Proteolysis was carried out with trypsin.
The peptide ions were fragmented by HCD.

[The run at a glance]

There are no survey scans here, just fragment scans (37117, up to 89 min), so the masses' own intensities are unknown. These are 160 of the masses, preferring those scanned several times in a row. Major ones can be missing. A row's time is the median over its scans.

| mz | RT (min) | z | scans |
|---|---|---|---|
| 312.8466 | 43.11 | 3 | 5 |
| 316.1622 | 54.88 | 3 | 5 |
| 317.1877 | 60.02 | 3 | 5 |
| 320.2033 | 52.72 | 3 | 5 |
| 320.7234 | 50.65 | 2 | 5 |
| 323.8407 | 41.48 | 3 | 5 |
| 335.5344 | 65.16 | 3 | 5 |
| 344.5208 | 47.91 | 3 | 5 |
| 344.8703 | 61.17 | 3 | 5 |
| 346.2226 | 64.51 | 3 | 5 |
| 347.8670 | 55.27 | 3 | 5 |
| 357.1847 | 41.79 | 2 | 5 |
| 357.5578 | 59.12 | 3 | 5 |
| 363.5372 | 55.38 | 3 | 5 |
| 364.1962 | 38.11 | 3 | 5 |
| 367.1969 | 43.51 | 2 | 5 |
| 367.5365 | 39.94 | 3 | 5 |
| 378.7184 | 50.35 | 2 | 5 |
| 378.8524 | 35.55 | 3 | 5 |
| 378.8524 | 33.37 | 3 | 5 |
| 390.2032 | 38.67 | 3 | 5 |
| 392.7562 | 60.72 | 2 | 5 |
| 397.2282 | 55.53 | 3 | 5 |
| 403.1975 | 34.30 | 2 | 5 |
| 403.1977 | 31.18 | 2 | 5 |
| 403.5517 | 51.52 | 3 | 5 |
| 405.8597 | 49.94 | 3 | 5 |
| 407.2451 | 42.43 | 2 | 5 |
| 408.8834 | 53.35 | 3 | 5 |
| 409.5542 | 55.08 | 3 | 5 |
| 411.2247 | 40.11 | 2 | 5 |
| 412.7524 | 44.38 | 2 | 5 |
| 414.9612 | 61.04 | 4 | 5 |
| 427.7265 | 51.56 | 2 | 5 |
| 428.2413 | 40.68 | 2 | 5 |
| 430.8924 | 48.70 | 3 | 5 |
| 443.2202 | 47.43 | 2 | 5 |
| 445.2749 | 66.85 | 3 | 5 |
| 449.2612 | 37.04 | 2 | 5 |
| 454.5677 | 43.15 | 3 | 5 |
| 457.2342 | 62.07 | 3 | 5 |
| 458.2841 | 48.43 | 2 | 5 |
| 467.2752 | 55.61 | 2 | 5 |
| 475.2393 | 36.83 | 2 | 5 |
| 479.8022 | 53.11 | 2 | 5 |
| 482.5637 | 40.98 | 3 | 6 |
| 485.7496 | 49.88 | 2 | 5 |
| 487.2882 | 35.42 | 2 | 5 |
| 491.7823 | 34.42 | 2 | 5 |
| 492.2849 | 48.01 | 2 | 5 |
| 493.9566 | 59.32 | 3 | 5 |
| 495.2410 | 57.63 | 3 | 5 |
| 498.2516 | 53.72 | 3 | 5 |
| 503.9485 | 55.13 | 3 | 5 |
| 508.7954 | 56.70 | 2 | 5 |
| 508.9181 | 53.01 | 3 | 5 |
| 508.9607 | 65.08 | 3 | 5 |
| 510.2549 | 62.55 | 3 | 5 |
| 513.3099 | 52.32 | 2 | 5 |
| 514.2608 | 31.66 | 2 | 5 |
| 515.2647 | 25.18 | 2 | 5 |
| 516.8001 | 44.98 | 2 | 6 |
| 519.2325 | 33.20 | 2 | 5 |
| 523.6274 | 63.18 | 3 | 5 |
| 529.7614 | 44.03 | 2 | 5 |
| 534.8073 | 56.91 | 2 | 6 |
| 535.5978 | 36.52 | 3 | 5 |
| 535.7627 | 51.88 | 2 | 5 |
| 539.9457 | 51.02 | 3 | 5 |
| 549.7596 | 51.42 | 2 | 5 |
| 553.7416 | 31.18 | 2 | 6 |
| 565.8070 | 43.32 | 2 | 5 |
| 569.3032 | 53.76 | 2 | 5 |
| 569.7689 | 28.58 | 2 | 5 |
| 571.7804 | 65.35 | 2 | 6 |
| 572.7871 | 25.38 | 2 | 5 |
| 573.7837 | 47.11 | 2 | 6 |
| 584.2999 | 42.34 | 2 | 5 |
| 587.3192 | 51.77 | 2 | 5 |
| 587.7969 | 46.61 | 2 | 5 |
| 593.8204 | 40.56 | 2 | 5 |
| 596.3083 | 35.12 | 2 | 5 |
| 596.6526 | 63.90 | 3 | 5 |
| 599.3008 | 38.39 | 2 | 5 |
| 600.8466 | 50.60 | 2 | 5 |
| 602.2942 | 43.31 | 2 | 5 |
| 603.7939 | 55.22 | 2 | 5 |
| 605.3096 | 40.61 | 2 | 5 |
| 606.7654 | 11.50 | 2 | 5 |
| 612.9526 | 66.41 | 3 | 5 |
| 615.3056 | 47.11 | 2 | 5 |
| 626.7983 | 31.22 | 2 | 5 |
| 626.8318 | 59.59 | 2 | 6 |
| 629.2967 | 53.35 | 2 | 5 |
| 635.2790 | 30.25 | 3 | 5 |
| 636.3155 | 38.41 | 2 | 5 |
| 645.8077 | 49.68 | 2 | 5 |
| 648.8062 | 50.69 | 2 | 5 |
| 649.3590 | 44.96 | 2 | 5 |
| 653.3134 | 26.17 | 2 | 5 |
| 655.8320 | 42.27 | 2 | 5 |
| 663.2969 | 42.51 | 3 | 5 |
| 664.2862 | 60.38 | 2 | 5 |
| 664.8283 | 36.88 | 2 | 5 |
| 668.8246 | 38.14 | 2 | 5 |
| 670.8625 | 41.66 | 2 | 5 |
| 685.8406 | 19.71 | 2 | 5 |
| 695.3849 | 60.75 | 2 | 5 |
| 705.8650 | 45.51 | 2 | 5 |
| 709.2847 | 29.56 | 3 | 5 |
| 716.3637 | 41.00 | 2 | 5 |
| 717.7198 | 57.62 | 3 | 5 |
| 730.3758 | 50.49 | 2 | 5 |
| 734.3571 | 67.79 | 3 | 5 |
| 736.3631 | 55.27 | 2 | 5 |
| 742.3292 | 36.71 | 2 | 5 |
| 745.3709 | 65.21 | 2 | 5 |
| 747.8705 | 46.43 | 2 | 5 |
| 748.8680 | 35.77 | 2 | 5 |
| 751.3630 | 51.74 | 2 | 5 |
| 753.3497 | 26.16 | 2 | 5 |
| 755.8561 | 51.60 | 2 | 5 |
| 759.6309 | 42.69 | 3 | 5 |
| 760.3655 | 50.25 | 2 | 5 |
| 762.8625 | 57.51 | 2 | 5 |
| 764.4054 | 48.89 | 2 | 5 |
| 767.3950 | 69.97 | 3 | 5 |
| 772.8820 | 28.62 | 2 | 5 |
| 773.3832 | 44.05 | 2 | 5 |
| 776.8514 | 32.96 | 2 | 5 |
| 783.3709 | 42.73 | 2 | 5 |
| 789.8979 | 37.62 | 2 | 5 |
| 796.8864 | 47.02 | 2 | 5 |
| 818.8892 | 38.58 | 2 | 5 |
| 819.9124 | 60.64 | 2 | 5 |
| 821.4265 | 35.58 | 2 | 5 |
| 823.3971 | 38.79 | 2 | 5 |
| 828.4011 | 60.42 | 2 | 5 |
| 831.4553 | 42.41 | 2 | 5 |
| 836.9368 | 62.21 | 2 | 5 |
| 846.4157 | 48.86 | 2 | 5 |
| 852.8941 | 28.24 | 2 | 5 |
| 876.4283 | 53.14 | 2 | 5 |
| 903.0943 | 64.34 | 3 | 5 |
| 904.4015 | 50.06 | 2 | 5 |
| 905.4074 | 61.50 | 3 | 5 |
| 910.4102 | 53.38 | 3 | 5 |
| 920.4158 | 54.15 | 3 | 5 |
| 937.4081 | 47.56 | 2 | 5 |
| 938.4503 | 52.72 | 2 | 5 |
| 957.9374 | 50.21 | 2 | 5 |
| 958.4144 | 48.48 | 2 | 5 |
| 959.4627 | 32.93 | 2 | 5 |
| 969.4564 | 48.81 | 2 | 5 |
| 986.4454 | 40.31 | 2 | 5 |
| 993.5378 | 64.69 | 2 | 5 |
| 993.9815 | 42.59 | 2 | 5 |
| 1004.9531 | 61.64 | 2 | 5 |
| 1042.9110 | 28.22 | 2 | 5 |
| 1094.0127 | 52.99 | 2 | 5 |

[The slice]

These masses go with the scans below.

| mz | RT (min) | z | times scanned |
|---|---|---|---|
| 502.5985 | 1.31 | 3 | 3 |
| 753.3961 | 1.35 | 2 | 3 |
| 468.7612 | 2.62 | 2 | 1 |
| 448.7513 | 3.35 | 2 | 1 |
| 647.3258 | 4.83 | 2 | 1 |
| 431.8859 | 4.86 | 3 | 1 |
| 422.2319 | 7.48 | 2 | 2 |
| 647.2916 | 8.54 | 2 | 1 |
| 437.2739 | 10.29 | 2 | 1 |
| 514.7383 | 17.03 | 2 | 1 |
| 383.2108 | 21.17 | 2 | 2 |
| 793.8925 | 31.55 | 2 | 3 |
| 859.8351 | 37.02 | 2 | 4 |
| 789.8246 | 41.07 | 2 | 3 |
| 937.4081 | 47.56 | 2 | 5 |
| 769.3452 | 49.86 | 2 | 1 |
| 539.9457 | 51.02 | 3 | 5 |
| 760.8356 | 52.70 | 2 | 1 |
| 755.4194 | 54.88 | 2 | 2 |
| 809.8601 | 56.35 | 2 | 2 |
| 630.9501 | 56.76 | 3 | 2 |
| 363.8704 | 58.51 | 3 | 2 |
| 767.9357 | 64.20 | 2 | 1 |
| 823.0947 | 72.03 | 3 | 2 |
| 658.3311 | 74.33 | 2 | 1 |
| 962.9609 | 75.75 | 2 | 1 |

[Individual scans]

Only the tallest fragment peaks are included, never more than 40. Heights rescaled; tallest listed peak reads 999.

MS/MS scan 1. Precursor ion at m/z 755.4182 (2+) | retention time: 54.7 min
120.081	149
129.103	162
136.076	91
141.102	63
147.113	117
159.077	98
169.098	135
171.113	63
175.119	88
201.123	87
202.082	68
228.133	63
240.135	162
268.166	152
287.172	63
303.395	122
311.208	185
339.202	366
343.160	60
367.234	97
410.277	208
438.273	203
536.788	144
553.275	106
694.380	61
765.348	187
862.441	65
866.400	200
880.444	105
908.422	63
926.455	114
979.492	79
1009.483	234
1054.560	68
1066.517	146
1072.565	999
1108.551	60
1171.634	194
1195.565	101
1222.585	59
Fragment matches: no ion series assigned
Likeliest peptide: unidentified

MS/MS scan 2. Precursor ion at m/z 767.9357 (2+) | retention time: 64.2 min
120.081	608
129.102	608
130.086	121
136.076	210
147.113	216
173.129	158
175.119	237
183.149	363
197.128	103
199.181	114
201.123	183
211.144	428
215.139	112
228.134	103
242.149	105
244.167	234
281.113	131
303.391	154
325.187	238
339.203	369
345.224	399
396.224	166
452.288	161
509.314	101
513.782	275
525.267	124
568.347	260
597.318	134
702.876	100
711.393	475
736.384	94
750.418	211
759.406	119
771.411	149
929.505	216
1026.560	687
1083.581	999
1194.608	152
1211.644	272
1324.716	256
Fragment matches: 175.12 y1+ | 183.15 a2+ | 197.13 int TI-H2O | 211.14 b2+ | 215.14 int TI | 242.15 int LQ | 339.20 int PLQ | 345.22 y3+ | 396.22 int PLQG | 452.29 b4+ | 509.31 b5+ | 513.78 y10++ | 597.32 y12-H2O++ | 702.88 y14-NH3++ | 711.39 y14++ | 929.51 y9+ | 1026.56 y10+ | 1083.58 y11+ | 1194.61 y12-NH3+ | 1211.64 y12+ | 1324.72 y13+
Likeliest peptide: IPLQGPPSTIADGLR (high, 99%)

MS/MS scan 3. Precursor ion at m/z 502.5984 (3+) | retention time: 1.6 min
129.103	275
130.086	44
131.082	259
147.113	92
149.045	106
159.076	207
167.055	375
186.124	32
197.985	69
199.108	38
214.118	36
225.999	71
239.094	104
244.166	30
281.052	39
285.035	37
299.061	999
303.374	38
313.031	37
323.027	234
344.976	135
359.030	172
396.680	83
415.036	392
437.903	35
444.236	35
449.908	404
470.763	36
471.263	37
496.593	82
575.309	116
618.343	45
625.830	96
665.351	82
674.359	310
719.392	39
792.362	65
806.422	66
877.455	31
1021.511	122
Fragment matches: 129.10 y1-H2O+ | 130.09 y1-NH3+ | 131.08 a2+ | 147.11 y1+ | 159.08 b2+ | 449.91 y13+++ | 496.59 parent-H2O+++ | 575.31 y11++ | 618.34 y5+ | 625.83 y12++ | 665.35 y13-H2O++ | 674.36 y13++ | 719.39 y6+ | 806.42 y7+ | 877.46 y8+ | 1021.51 y10+
Likeliest peptide: GTPTKGSASTDDKLK (high, 99%)

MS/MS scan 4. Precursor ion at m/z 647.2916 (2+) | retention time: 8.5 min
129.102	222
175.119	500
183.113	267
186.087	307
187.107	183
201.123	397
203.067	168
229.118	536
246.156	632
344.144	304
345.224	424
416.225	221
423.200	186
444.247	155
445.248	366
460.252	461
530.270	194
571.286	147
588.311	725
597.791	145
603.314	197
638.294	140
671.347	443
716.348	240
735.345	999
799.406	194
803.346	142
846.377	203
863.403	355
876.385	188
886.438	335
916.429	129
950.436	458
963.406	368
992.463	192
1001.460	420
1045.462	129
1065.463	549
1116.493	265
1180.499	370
Fragment matches: 175.12 y1+ | 201.12 a2+ | 203.07 int DS | 229.12 b2+ | 246.16 y2+ | 344.14 b3+ | 345.22 y3+ | 423.20 y7-H2O++ | 460.25 y4+ | 571.29 y5-NH3+ | 588.31 y5+ | 671.35 y6-CH4SO+ | 735.35 y6+ | 799.41 y7-CH4SO+ | 846.38 y7-NH3+ | 863.40 y7+ | 886.44 y8-CH4SO+ | 950.44 y8+ | 1001.46 y9-CH4SO+ | 1065.46 y9+ | 1116.49 y10-CH4SO+ | 1180.50 y10+
Likeliest peptide: LDDSQM(+15.99)QDVAR (high, 99%)

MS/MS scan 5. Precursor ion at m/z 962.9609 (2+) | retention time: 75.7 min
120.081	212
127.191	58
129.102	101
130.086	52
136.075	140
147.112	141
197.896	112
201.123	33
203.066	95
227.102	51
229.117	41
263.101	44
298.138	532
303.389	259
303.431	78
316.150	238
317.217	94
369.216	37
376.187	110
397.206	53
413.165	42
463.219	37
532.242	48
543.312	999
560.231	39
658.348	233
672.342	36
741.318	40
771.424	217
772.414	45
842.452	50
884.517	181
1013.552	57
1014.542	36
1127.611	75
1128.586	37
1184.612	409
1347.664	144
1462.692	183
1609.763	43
Fragment matches: 120.08 immonium F | 129.10 y1-H2O+ | 130.09 y1-NH3+ | 136.08 immonium Y | 147.11 y1+ | 201.12 int SL | 203.07 b2+ | 227.10 int PE | 229.12 int LD | 263.10 int FD | 298.14 b3-H2O+ | 316.15 b3+ | 317.22 y3+ | 376.19 int LFD | 397.21 int PEAV | 413.17 int DPEA | 463.22 b4+ | 543.31 y5+ | 560.23 b5-H2O+ | 658.35 y6+ | 741.32 b6+ | 771.42 y7+ | 884.52 y8+ | 1013.55 y9+ | 1127.61 y10+ | 1184.61 y11+ | 1347.66 y12+ | 1462.69 y13+ | 1609.76 y14+
Likeliest peptide: DSLFDYGNELLDPEAVK (high, 99%)

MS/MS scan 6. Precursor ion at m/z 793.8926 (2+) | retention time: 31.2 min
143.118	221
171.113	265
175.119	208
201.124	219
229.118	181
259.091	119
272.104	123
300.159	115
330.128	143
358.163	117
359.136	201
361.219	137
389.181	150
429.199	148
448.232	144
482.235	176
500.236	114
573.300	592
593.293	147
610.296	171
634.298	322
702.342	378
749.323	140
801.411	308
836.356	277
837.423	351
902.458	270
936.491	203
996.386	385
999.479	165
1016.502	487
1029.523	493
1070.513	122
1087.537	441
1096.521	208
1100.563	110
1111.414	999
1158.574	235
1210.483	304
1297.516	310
Fragment matches: 429.20 b4+ | 500.24 b5+ | 902.46 y8+ | 999.48 y10-NH3+ | 1016.50 y10+ | 1070.51 y11-NH3+ | 1087.54 y11+ | 1158.57 y12+
Likeliest peptide: EAVEAAGGLQDRADGK (fairly high, 90%); VAEEANGKIDAANER (very low, 10%)

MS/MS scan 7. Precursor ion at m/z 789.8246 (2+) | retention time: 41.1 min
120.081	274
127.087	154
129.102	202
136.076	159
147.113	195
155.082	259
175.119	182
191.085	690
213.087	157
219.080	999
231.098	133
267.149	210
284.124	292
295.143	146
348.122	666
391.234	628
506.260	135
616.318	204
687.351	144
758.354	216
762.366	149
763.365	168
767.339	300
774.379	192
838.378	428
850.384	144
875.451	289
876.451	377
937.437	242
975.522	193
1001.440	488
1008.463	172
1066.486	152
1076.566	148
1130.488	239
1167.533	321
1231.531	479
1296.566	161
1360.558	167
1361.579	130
Fragment matches: 120.08 immonium F | 129.10 y1-H2O+ | 136.08 immonium Y | 147.11 y1+ | 155.08 b2-CH4SO+ | 191.09 a2+ | 213.09 int DP | 219.08 b2+ | 231.10 int ET | 284.12 b3-CH4SO+ | 348.12 b3+ | 391.23 y3+ | 506.26 y4+ | 767.34 y6+ | 774.38 y7-CH4SO+ | 838.38 y7+ | 937.44 y8-CH4SO+ | 1001.44 y8+ | 1066.49 y9-CH4SO+ | 1130.49 y9+ | 1167.53 y10-CH4SO+ | 1231.53 y10+
Likeliest peptide: M(+15.99)AETEYANM(+15.99)DPFK (high, 99%)

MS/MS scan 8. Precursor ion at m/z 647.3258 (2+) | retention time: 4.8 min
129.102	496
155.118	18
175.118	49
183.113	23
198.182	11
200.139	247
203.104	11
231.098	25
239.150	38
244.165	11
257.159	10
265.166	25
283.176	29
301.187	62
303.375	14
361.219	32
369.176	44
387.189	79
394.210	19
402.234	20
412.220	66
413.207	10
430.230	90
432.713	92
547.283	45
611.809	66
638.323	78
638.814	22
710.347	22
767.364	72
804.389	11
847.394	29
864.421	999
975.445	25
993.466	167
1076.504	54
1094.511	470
Fragment matches: 175.12 y1+ | 183.11 b2-NH3+ | 200.14 b2+ | 203.10 int TE-CO | 231.10 int TE | 257.16 y2-NH3+ | 283.18 b3-H2O+ | 301.19 b3+ | 361.22 y3+ | 402.23 a4+ | 412.22 b4-H2O+ | 413.21 b4-NH3+ | 430.23 b4+ | 432.71 y8++ | 547.28 y5+ | 611.81 y11++ | 638.32 parent-H2O++ | 638.81 parent-NH3++ | 710.35 y6+ | 767.36 y7+ | 804.39 b8+ | 847.39 y8-NH3+ | 864.42 y8+ | 975.45 y9-H2O+ | 993.47 y9+ | 1076.50 y10-H2O+ | 1094.51 y10+
Likeliest peptide: AKTEPGYGESVR (high, 99%)

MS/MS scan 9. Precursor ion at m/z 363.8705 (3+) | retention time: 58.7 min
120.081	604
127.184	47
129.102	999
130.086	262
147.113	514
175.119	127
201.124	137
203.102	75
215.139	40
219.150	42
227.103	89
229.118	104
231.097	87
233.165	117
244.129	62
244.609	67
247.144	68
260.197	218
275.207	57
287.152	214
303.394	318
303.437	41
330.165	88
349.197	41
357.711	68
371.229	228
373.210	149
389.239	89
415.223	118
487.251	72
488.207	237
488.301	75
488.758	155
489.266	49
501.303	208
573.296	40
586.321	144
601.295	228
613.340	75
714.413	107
Fragment matches: 120.08 immonium F | 129.10 y1-H2O+ | 130.09 y1-NH3+ | 147.11 y1+ | 233.17 a2+ | 244.13 y4++ | 349.20 y6-NH3++ | 357.71 y6++ | 373.21 y3+ | 415.22 y7++ | 487.25 y4+ | 488.76 y8++ | 586.32 y5+ | 714.41 y6+
Likeliest peptide: LFDKVNPEK (high, 99%)

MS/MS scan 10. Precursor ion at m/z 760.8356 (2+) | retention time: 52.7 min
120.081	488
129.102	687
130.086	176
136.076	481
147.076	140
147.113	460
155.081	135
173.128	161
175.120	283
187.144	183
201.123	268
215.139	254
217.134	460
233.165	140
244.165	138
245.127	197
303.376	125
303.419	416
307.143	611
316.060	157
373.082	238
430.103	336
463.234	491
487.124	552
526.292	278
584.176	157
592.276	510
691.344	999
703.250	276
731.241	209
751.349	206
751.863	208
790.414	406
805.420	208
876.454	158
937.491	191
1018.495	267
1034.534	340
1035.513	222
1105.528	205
Fragment matches: 120.08 immonium F | 129.10 y1-H2O+ | 130.09 y1-NH3+ | 147.11 y1+ | 155.08 int GP | 217.13 int PF-CO | 245.13 int PF | 307.14 y2+ | 316.06 b3+ | 373.08 b4+ | 430.10 b5+ | 463.23 y4+ | 487.12 b6+ | 584.18 b7+ | 592.28 y5+ | 691.34 y6+ | 703.25 a8+ | 731.24 b8+ | 790.41 y7+ | 1034.53 y9+
Likeliest peptide: C(+39.99)DGGGGPFVVEGVC(+57.02)K (low, 40%)

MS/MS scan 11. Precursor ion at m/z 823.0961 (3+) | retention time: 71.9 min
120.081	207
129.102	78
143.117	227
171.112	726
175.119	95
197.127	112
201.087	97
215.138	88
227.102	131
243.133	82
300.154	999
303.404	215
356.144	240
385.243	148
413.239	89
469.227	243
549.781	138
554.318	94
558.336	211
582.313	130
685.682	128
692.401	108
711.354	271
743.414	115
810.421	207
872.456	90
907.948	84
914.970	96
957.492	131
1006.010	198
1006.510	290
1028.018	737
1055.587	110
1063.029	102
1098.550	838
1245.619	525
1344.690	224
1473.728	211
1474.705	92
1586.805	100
Fragment matches: 120.08 immonium F | 143.12 a2+ | 171.11 b2+ | 175.12 y1+ | 201.09 int AE | 215.14 int EI-CO | 227.10 int PE | 243.13 int EI | 300.15 b3+ | 356.14 int PEE | 385.24 a4+ | 413.24 b4+ | 469.23 int EIPE | 549.78 y10++ | 558.34 y5+ | 582.31 int PEELL | 711.35 int PEELLE | 743.41 y7+ | 872.46 y8+ | 914.97 y16++ | 1028.02 y18++ | 1098.55 y10+ | 1245.62 y11+ | 1344.69 y12+ | 1473.73 y13+ | 1586.81 y14+
Likeliest peptide: VAEIPEELLEVFPEEGQPGTKR (high, 99%)

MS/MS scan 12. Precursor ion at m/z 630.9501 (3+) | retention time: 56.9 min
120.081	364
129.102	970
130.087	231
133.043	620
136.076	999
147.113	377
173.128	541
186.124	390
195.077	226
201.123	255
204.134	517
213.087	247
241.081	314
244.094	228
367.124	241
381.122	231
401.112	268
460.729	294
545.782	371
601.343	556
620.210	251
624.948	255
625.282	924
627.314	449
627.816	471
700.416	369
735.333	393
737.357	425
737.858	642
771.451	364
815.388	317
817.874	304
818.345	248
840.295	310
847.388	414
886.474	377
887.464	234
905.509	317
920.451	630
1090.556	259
Fragment matches: 129.10 y1-H2O+ | 130.09 y1-NH3+ | 133.04 immonium C(cam) | 136.08 immonium Y | 147.11 y1+ | 186.12 y2-H2O+ | 204.13 y2+ | 241.08 b2-NH3+ | 381.12 int C(+57.02)GY | 401.11 b3-NH3+ | 460.73 y8++ | 545.78 y10++ | 620.21 b5-H2O+ | 624.95 parent-H2O+++ | 627.31 y11++ | 627.82 y11++ 13C | 735.33 y6+ | 737.36 y13++ | 737.86 y13++ 13C | 840.30 b7-H2O+ | 920.45 y8+ | 1090.56 y10+
Likeliest peptide: QEC(+57.02)GYYGIGKEEC(+57.02)LGK (fairly high, 90%)

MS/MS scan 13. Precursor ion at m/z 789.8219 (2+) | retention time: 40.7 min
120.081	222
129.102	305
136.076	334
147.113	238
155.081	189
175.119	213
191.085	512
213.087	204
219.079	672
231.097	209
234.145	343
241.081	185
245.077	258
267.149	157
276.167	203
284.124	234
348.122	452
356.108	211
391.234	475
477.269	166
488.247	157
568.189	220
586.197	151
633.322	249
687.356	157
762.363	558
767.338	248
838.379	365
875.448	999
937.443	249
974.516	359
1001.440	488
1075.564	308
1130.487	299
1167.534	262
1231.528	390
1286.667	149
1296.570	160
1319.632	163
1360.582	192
Same precursor as scan 7 and at about the same time. Recurring here: scan 7's b3+, y1+, y3+, y6+, y7+, y8+, y9+ and y10+.
Fragment matches: 120.08 immonium F | 129.10 y1-H2O+ | 136.08 immonium Y | 147.11 y1+ | 155.08 b2-CH4SO+ | 191.09 a2+ | 213.09 int DP | 219.08 b2+ | 231.10 int ET | 284.12 b3-CH4SO+ | 348.12 b3+ | 391.23 y3+ | 488.25 y4-H2O+ | 767.34 y6+ | 838.38 y7+ | 937.44 y8-CH4SO+ | 1001.44 y8+ | 1130.49 y9+ | 1167.53 y10-CH4SO+ | 1231.53 y10+ | 1296.57 y11-CH4SO+ | 1360.58 y11+
Likeliest peptide: M(+15.99)AETEYANM(+15.99)DPFK (fairly high, 90%)

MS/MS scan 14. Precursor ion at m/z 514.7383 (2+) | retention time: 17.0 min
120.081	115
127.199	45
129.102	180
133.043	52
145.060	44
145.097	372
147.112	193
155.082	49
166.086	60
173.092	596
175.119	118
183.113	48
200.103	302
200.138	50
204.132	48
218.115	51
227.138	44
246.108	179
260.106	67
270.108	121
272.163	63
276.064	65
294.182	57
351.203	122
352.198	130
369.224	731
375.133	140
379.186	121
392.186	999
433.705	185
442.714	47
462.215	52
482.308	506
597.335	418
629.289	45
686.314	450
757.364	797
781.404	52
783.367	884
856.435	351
Fragment matches: 120.08 immonium F | 129.10 y1-H2O+ | 145.06 b2+ | 147.11 y1+ | 218.12 a3+ | 246.11 b3+ | 270.11 int PGD | 294.18 y2+ | 351.20 y3+ | 392.19 y7++ | 433.71 y8-H2O++ | 442.71 y8++ | 462.22 y9-H2O++ | 629.29 y5+ | 686.31 y6+ | 783.37 y7+
Likeliest peptide: SGTPGDYGFK (high, 99%)
Probable second peptide in the scan: TAVC(+57.02)DIPPR, charge 2, m/z 514.76; its peaks: 173.09 b2+ | 175.12 y1+ | 272.16 b3+ | 369.22 y3+ | 482.31 y4+ | 597.34 y5+ | 757.36 y6+ | 856.44 y7+

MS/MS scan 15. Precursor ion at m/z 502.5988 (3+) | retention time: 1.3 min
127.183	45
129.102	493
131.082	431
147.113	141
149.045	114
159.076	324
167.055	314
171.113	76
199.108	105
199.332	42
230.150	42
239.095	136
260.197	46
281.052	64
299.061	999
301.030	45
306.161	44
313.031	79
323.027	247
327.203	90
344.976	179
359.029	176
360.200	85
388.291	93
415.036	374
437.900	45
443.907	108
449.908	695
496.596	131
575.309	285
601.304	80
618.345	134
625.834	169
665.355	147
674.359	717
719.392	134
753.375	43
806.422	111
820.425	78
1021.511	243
The same precursor as scan 3 and at about the same time. Shared peaks include that scan's y5+, y6+, y7+, y10+, y11++, y12++, y13++ and y13+++.
Fragment matches: 129.10 y1-H2O+ | 131.08 a2+ | 147.11 y1+ | 159.08 b2+ | 171.11 int TP-CO | 199.11 int TP | 230.15 int TK | 260.20 y2+ | 306.16 b7-H2O++ | 327.20 int PTK | 360.20 y6++ | 388.29 y3+ | 449.91 y13+++ | 496.60 parent-H2O+++ | 575.31 y11++ | 618.35 y5+ | 625.83 y12++ | 665.36 y13-H2O++ | 674.36 y13++ | 719.39 y6+ | 806.42 y7+ | 1021.51 y10+
Likeliest peptide: GTPTKGSASTDDKLK (high, 99%)

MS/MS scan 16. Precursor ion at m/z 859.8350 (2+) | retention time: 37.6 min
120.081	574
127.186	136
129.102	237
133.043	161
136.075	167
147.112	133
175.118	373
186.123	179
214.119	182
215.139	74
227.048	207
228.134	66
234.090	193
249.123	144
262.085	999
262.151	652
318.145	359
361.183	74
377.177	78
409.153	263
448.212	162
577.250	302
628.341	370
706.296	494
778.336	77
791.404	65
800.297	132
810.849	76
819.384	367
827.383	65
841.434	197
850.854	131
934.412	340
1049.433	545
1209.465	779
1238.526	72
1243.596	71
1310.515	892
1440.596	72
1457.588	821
Fragment matches: 120.08 immonium F | 133.04 immonium C(cam) | 175.12 y1+ | 234.09 a2+ | 249.12 int FT | 262.09 b2+ | 262.15 y2+ | 377.18 y3+ | 409.15 b3+ | 448.21 y4+ | 577.25 y5+ | 706.30 y6+ | 800.30 y13-H2O++ | 819.38 y7+ | 934.41 y8+ | 1049.43 y9+ | 1209.47 y10+ | 1310.52 y11+ | 1457.59 y12+
Likeliest peptide: TC(+57.02)FTC(+57.02)DDIEQ(+0.98)ADSR (high, 99%)

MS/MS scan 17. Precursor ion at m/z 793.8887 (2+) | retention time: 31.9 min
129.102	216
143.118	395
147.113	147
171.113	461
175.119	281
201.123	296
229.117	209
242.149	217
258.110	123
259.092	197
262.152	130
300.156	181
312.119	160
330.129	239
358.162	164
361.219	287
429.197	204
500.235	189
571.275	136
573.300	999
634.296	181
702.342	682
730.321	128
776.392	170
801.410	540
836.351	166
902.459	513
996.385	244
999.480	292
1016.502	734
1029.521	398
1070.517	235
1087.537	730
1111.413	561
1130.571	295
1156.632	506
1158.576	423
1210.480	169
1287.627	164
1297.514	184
The same precursor as scan 6. The peaks in common include scan 6's b4+, b5+, y8+, y10+, y11+ and y12+.
Fragment matches: 129.10 y1-H2O+ | 147.11 y1+ | 300.16 b3+ | 429.20 b4+ | 500.24 b5+ | 571.28 b6+ | 902.46 y8+ | 999.48 y10-NH3+ | 1016.50 y10+ | 1070.52 y11-NH3+ | 1087.54 y11+ | 1158.58 y12+ | 1287.63 y13+
Likeliest peptide: EAVEAAGGLQDRADGK (fairly high, 85%); VAEEANGKIDAANER (very low, 5%)

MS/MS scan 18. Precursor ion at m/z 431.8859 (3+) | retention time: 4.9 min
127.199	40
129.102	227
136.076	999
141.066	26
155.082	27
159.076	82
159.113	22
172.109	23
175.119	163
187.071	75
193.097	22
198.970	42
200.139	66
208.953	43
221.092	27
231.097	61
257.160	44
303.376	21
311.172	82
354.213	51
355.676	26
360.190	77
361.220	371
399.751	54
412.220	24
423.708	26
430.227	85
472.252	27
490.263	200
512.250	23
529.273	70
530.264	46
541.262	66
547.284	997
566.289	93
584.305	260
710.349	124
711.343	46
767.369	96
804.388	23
Same neutral mass as scan 8, in a different charge state and at about the same time. The peaks in common include scan 8's b2+, b4+, b8+, y1+, y3+, y5+, y6+ and y7+.
Fragment matches: 136.08 immonium Y | 155.08 int PG | 159.08 int GE-CO | 172.11 y3-H2O++ | 175.12 y1+ | 187.07 int GE | 193.10 int GY-CO | 200.14 b2+ | 221.09 int GY | 231.10 int TE | 257.16 y2-NH3+ | 355.68 y6++ | 361.22 y3+ | 412.22 b4-H2O+ | 423.71 y8-H2O++ | 430.23 b4+ | 472.25 y4-H2O+ | 490.26 y4+ | 529.27 y5-H2O+ | 547.28 y5+ | 566.29 b6-H2O+ | 584.31 b6+ | 710.35 y6+ | 767.37 y7+ | 804.39 b8+
Likeliest peptide: AKTEPGYGESVR (high, 98%)

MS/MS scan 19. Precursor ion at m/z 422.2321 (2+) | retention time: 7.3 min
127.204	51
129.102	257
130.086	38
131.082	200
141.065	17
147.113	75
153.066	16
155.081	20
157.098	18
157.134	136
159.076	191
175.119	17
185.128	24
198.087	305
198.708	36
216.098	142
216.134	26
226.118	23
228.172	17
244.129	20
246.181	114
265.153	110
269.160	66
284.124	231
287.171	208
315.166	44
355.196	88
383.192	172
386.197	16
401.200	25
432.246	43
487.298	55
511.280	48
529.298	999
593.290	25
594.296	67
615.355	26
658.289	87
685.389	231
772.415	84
Fragment matches: 129.10 y1-H2O+ | 130.09 y1-NH3+ | 131.08 a2+ | 141.07 b2-H2O+ | 147.11 y1+ | 155.08 int PG | 157.10 int GV | 159.08 b2+ | 198.09 b3-H2O+ | 216.10 b3+ | 226.12 int SGV-H2O | 228.17 y2-H2O+ | 244.13 int SGV | 246.18 y2+ | 265.15 y5++ | 284.12 int PGE | 287.17 a4+ | 315.17 b4+ | 383.19 int VPGE | 432.25 y4+ | 529.30 y5+ | 685.39 y7+ | 772.42 y8+
Likeliest peptide: ASGVPGEVK (high, 99%)

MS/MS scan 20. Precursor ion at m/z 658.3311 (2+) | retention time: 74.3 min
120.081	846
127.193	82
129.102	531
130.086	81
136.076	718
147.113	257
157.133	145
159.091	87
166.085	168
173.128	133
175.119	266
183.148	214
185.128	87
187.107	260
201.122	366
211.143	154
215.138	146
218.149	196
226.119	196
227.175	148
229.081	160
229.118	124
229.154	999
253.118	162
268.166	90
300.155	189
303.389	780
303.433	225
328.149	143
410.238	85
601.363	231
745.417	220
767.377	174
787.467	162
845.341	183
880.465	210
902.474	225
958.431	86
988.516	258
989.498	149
Fragment matches: 129.10 y1-H2O+ | 130.09 y1-NH3+ | 147.11 y1+ | 159.09 immonium W | 201.12 y2-NH3+ | 218.15 y2+ | 229.08 b2+ | 300.16 a3+ | 328.15 b3+ | 745.42 y6+ | 988.52 y8+
Likeliest peptide: (+42.01)-ADVDQWIDIAK (high, 99%)

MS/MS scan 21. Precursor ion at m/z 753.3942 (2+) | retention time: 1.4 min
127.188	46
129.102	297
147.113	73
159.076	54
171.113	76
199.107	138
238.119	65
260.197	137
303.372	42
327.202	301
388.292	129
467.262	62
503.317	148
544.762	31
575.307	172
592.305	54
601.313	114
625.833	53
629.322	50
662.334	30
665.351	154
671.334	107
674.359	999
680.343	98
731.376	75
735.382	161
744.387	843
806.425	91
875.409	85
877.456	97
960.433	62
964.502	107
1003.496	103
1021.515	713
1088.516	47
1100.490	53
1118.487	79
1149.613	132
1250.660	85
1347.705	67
Same neutral mass as scan 3, in a different charge state and at about the same time. Shared peaks include that scan's b2+, y1+, y7+, y8+, y10+, y11++, y12++ and y13++.
Fragment matches: 129.10 y1-H2O+ | 147.11 y1+ | 159.08 b2+ | 171.11 int TP-CO | 199.11 int TP | 238.12 b3-H2O+ | 260.20 y2+ | 327.20 int PTK | 388.29 y3+ | 467.26 b5-H2O+ | 503.32 y4+ | 575.31 y11++ | 601.31 y5-NH3+ | 625.83 y12++ | 629.32 b7+ | 665.35 y13-H2O++ | 671.33 b14-H2O++ | 674.36 y13++ | 680.34 b14++ | 744.39 parent-H2O++ | 806.43 y7+ | 877.46 y8+ | 964.50 y9+ | 1003.50 y10-H2O+ | 1021.52 y10+ | 1100.49 b12-H2O+ | 1118.49 b12+ | 1149.61 y11+ | 1250.66 y12+ | 1347.71 y13+
Likeliest peptide: GTPTKGSASTDDKLK (high, 99%)

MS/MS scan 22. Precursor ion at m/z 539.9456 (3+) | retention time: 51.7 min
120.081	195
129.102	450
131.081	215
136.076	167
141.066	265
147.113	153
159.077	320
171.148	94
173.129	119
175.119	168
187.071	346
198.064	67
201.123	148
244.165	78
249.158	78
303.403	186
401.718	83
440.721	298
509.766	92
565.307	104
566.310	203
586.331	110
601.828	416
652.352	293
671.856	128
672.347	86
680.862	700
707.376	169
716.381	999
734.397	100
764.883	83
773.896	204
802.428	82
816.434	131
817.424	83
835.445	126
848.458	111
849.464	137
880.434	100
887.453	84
Fragment matches: 159.08 a2+ | 175.12 y1+ | 187.07 b2+ | 509.77 y8++ | 566.31 y9++ | 601.83 y10++ | 652.35 y11++ | 671.86 y12-H2O++ | 672.35 y12-NH3++ | 680.86 y12++ | 707.38 y13-H2O++ | 716.38 y13++ | 764.88 y14-H2O++ | 773.90 y14++
Likeliest peptide: ADAGTALTRDEIQTR (high, 99%)

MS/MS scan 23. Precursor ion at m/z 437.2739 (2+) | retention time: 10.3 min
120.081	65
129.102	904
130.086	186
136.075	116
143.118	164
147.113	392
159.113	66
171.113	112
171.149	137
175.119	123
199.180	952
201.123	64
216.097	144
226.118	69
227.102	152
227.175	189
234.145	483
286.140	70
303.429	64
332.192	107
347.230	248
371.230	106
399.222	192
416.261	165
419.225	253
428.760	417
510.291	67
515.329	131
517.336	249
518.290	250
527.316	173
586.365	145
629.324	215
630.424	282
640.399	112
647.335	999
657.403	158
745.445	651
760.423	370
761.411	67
Fragment matches: 129.10 y1-H2O+ | 130.09 y1-NH3+ | 147.11 y1+ | 226.12 b2-H2O+ | 227.10 b2-NH3+ | 234.15 y2+ | 286.14 int DIG | 347.23 y3+ | 371.23 int GIIS | 399.22 int DIGI | 428.76 parent-NH3++ | 510.29 b5-NH3+ | 517.34 y5+ | 527.32 b5+ | 630.42 y6+ | 640.40 b6+ | 745.45 y7+
Likeliest peptide: KDIGIISK (high, 99%)

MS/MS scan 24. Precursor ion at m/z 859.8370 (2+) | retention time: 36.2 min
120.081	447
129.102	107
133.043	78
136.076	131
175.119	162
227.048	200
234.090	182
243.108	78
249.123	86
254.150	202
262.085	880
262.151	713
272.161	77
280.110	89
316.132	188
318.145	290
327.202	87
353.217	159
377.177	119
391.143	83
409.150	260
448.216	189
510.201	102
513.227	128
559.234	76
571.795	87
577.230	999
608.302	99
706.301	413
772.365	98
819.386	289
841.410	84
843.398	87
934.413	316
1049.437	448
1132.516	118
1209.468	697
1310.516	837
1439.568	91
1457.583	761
The same precursor as scan 16. Recurring here: scan 16's y4+, y6+, y7+, y8+, y9+, y10+, y11+ and y12+.
Fragment matches: 120.08 immonium F | 133.04 immonium C(cam) | 175.12 y1+ | 234.09 a2+ | 249.12 int FT | 262.09 b2+ | 262.15 y2+ | 377.18 y3+ | 391.14 b3-H2O+ | 409.15 b3+ | 448.22 y4+ | 510.20 b4+ | 706.30 y6+ | 819.39 y7+ | 934.41 y8+ | 1049.44 y9+ | 1209.47 y10+ | 1310.52 y11+ | 1439.57 y12-H2O+ | 1457.58 y12+
Likeliest peptide: TC(+57.02)FTC(+57.02)DDIEQ(+0.98)ADSR (high, 98%)

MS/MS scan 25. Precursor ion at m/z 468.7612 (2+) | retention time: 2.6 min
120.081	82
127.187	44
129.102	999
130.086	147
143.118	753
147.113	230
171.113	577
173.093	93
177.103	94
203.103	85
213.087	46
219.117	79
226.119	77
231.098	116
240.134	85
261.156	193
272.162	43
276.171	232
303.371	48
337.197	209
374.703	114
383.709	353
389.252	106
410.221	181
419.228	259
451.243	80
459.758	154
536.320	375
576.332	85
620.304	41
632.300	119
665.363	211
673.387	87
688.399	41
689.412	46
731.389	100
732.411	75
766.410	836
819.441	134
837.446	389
Fragment matches: 120.08 immonium F | 129.10 y1-H2O+ | 130.09 y1-NH3+ | 143.12 a2+ | 147.11 y1+ | 171.11 b2+ | 173.09 int AT | 203.10 int TE-CO | 213.09 int TE-H2O | 231.10 int TE | 261.16 y2+ | 272.16 b3+ | 276.17 int FK | 374.70 y6-H2O++ | 383.71 y6++ | 389.25 y3+ | 410.22 y7-H2O++ | 419.23 y7++ | 459.76 parent-H2O++ | 536.32 y4+ | 665.36 y5+ | 766.41 y6+ | 819.44 y7-H2O+ | 837.45 y7+
Likeliest peptide: VATEFKNK (high, 99%)

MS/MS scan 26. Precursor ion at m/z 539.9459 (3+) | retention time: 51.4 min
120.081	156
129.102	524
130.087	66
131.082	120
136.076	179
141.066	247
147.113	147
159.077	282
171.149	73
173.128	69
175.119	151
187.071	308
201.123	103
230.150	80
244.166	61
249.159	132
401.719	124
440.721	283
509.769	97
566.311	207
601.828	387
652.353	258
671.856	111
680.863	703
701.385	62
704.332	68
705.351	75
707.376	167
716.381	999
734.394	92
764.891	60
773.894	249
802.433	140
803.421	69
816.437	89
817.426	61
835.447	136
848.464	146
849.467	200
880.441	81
The same precursor as scan 22 and at about the same time. The peaks in common include that scan's y1+, y8++, y9++, y10++, y11++, y12++, y13++ and y14++.
Fragment matches: 159.08 a2+ | 175.12 y1+ | 187.07 b2+ | 509.77 y8++ | 566.31 y9++ | 601.83 y10++ | 652.35 y11++ | 671.86 y12-H2O++ | 680.86 y12++ | 707.38 y13-H2O++ | 716.38 y13++ | 764.89 y14-H2O++ | 773.89 y14++
Likeliest peptide: ADAGTALTRDEIQTR (high, 99%)

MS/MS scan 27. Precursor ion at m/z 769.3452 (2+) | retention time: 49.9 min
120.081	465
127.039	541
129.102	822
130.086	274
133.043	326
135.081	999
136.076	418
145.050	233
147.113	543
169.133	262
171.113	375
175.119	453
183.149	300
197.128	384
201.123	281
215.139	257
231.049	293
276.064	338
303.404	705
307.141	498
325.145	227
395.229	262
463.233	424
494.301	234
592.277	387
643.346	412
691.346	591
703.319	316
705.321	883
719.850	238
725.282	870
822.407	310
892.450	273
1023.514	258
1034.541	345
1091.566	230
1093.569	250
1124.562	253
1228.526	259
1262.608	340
Fragment matches: 120.08 immonium F | 129.10 y1-H2O+ | 130.09 y1-NH3+ | 133.04 a1+ | 147.11 y1+ | 276.06 b2+ | 307.14 y2+ | 463.23 y4+ | 592.28 y5+ | 691.35 y6+ | 1034.54 y9+ | 1091.57 y10+ | 1262.61 y13+
Likeliest peptide: C(+57.02)DGGGGPFVVEGVC(+57.02)K (high, 99%)

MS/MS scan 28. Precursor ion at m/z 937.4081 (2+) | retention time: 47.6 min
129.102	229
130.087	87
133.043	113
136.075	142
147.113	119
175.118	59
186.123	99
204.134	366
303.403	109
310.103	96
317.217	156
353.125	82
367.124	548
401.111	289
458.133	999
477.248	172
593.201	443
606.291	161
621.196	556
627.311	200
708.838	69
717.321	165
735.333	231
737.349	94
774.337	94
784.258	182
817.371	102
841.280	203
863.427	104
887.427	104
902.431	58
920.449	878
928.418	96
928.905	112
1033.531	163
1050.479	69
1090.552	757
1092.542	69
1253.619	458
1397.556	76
Compared with scan 12, this peptide measures about 17.03 Da lighter. Shared peaks include that scan's y1+, y2+, y6+, y8+, y10+, y11++ and y13++.
Fragment matches: 129.10 y1-H2O+ | 130.09 y1-NH3+ | 133.04 immonium C(cam) | 136.08 immonium Y | 147.11 y1+ | 186.12 y2-H2O+ | 204.13 y2+ | 317.22 y3+ | 401.11 b3+ | 458.13 b4+ | 477.25 y4+ | 593.20 a5+ | 606.29 y5+ | 621.20 b5+ | 627.31 y11++ | 708.84 y12++ | 717.32 y6-H2O+ | 735.33 y6+ | 737.35 y13++ | 784.26 b6+ | 817.37 y14++ | 841.28 b7+ | 863.43 y7+ | 902.43 y8-H2O+ | 920.45 y8+ | 1033.53 y9+ | 1090.55 y10+ | 1253.62 y11+ | 1397.56 b12+
Likeliest peptide: (-17.03)-QEC(+57.02)GYYGIGKEEC(+57.02)LGK (high, 99%)

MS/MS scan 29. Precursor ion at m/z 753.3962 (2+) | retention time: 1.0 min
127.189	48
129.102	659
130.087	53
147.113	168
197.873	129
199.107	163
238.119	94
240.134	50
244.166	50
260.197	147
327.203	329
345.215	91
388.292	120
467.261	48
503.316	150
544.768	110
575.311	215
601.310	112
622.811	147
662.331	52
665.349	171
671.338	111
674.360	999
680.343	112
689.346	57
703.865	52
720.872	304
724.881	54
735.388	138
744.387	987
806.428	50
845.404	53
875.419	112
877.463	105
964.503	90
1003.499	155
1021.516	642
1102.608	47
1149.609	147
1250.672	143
The same neutral mass as scan 15, in a different charge state and at about the same time. Recurring here: scan 15's y1+, y2+, y3+, y7+, y10+, y11++ and y13++.
Fragment matches: 129.10 y1-H2O+ | 130.09 y1-NH3+ | 147.11 y1+ | 199.11 int TP | 238.12 b3-H2O+ | 260.20 y2+ | 327.20 int PTK | 388.29 y3+ | 467.26 b5-H2O+ | 503.32 y4+ | 575.31 y11++ | 601.31 y5-NH3+ | 665.35 y13-H2O++ | 671.34 b14-H2O++ | 674.36 y13++ | 680.34 b14++ | 724.88 y14++ | 744.39 parent-H2O++ | 806.43 y7+ | 877.46 y8+ | 964.50 y9+ | 1003.50 y10-H2O+ | 1021.52 y10+ | 1149.61 y11+ | 1250.67 y12+
Likeliest peptide: GTPTKGSASTDDKLK (high, 99%)

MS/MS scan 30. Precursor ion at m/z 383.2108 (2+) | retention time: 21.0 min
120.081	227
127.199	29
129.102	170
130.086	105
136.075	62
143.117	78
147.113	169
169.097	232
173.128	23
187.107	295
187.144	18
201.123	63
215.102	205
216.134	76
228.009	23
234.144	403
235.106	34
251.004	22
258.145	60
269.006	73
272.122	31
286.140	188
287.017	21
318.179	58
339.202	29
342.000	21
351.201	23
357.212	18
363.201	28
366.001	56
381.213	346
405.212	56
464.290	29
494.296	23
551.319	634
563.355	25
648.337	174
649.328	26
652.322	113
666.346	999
Fragment matches: 120.08 immonium F | 129.10 y1-H2O+ | 130.09 y1-NH3+ | 147.11 y1+ | 187.11 a2+ | 215.10 b2+ | 216.13 y2-H2O+ | 234.14 y2+ | 235.11 int FS | 272.12 b3+ | 286.14 int DGL | 318.18 int GLF | 363.20 y3-H2O+ | 381.21 y3+ | 405.21 int GLFS | 494.30 y4+ | 551.32 y5+ | 648.34 y6-H2O+ | 666.35 y6+
Likeliest peptide: VDGLFSK (high, 99%)

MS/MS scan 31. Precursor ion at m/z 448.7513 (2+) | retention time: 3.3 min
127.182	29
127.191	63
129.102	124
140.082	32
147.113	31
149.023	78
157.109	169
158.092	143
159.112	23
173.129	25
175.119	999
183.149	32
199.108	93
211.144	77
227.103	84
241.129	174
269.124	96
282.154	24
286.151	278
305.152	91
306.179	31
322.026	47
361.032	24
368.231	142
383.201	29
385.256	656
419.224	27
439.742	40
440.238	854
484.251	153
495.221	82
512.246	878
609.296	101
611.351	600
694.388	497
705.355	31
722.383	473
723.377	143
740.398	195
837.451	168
Fragment matches: 157.11 y1-H2O+ | 158.09 y1-NH3+ | 175.12 y1+ | 183.15 int PL-CO | 199.11 int EP-CO | 211.14 int PL | 227.10 int EP | 269.12 b2-NH3+ | 286.15 b2+ | 305.15 b5++ | 306.18 y5++ | 368.23 y3-NH3+ | 383.20 b3+ | 385.26 y3+ | 439.74 parent-H2O++ | 440.24 parent-NH3++ | 484.25 a4+ | 495.22 b4-NH3+ | 512.25 b4+ | 609.30 b5+ | 611.35 y5+ | 694.39 a6+ | 705.36 b6-NH3+ | 722.38 b6+ | 740.40 y6+
Likeliest peptide: REPEPLR (medium, 70%); REPPELR (very low, 5%)

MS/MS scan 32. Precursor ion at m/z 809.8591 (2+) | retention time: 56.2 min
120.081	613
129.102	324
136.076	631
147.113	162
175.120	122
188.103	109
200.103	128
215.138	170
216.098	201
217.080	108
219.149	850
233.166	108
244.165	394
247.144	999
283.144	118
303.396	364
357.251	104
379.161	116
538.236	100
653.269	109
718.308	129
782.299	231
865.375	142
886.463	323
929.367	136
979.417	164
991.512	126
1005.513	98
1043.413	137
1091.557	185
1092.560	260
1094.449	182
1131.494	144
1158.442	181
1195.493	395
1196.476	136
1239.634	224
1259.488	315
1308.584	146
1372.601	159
Fragment matches: 120.08 immonium F | 129.10 y1-H2O+ | 147.11 y1+ | 215.14 int IT | 217.08 int TD | 219.15 a2+ | 244.17 y2+ | 247.14 b2+ | 538.24 y4+ | 653.27 y5+ | 718.31 y6-CH4SO+ | 782.30 y6+ | 865.38 y7-CH4SO+ | 929.37 y7+ | 979.42 y8-CH4SO+ | 1043.41 y8+ | 1094.45 y9-CH4SO+ | 1158.44 y9+ | 1195.49 y10-CH4SO+ | 1259.49 y10+ | 1308.58 y11-CH4SO+
Likeliest peptide: VFITDNFEDM(+15.99)M(+15.99)PK (high, 99%)

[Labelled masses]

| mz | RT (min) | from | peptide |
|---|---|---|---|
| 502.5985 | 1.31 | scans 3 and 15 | GTPTKGSASTDDKLK |
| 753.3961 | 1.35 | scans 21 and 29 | GTPTKGSASTDDKLK |
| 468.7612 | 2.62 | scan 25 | VATEFKNK |
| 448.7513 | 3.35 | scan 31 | REPEPLR (uncertain) |
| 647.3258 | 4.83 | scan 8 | AKTEPGYGESVR |
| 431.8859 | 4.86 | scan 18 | AKTEPGYGESVR |
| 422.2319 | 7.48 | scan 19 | ASGVPGEVK |
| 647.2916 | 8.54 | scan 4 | LDDSQM(+15.99)QDVAR |
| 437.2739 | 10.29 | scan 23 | KDIGIISK |
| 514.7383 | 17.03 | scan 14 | SGTPGDYGFK |
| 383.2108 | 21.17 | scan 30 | VDGLFSK |
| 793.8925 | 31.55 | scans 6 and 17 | EAVEAAGGLQDRADGK |
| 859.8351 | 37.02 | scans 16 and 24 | TC(+57.02)FTC(+57.02)DDIEQ(+0.98)ADSR |
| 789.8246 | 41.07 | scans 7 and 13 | M(+15.99)AETEYANM(+15.99)DPFK |
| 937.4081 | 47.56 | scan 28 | (-17.03)-QEC(+57.02)GYYGIGKEEC(+57.02)LGK |
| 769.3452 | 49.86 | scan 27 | C(+57.02)DGGGGPFVVEGVC(+57.02)K |
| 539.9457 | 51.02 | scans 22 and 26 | ADAGTALTRDEIQTR |
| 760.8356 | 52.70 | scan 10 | C(+39.99)DGGGGPFVVEGVC(+57.02)K (only a guess) |
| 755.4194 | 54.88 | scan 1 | unknown |
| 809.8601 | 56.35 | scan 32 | VFITDNFEDM(+15.99)M(+15.99)PK |
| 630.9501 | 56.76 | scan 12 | QEC(+57.02)GYYGIGKEEC(+57.02)LGK |
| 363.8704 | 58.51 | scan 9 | LFDKVNPEK |
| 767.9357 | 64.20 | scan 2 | IPLQGPPSTIADGLR |
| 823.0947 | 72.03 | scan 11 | VAEIPEELLEVFPEEGQPGTKR |
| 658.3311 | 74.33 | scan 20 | (+42.01)-ADVDQWIDIAK |
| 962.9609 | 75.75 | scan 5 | DSLFDYGNELLDPEAVK |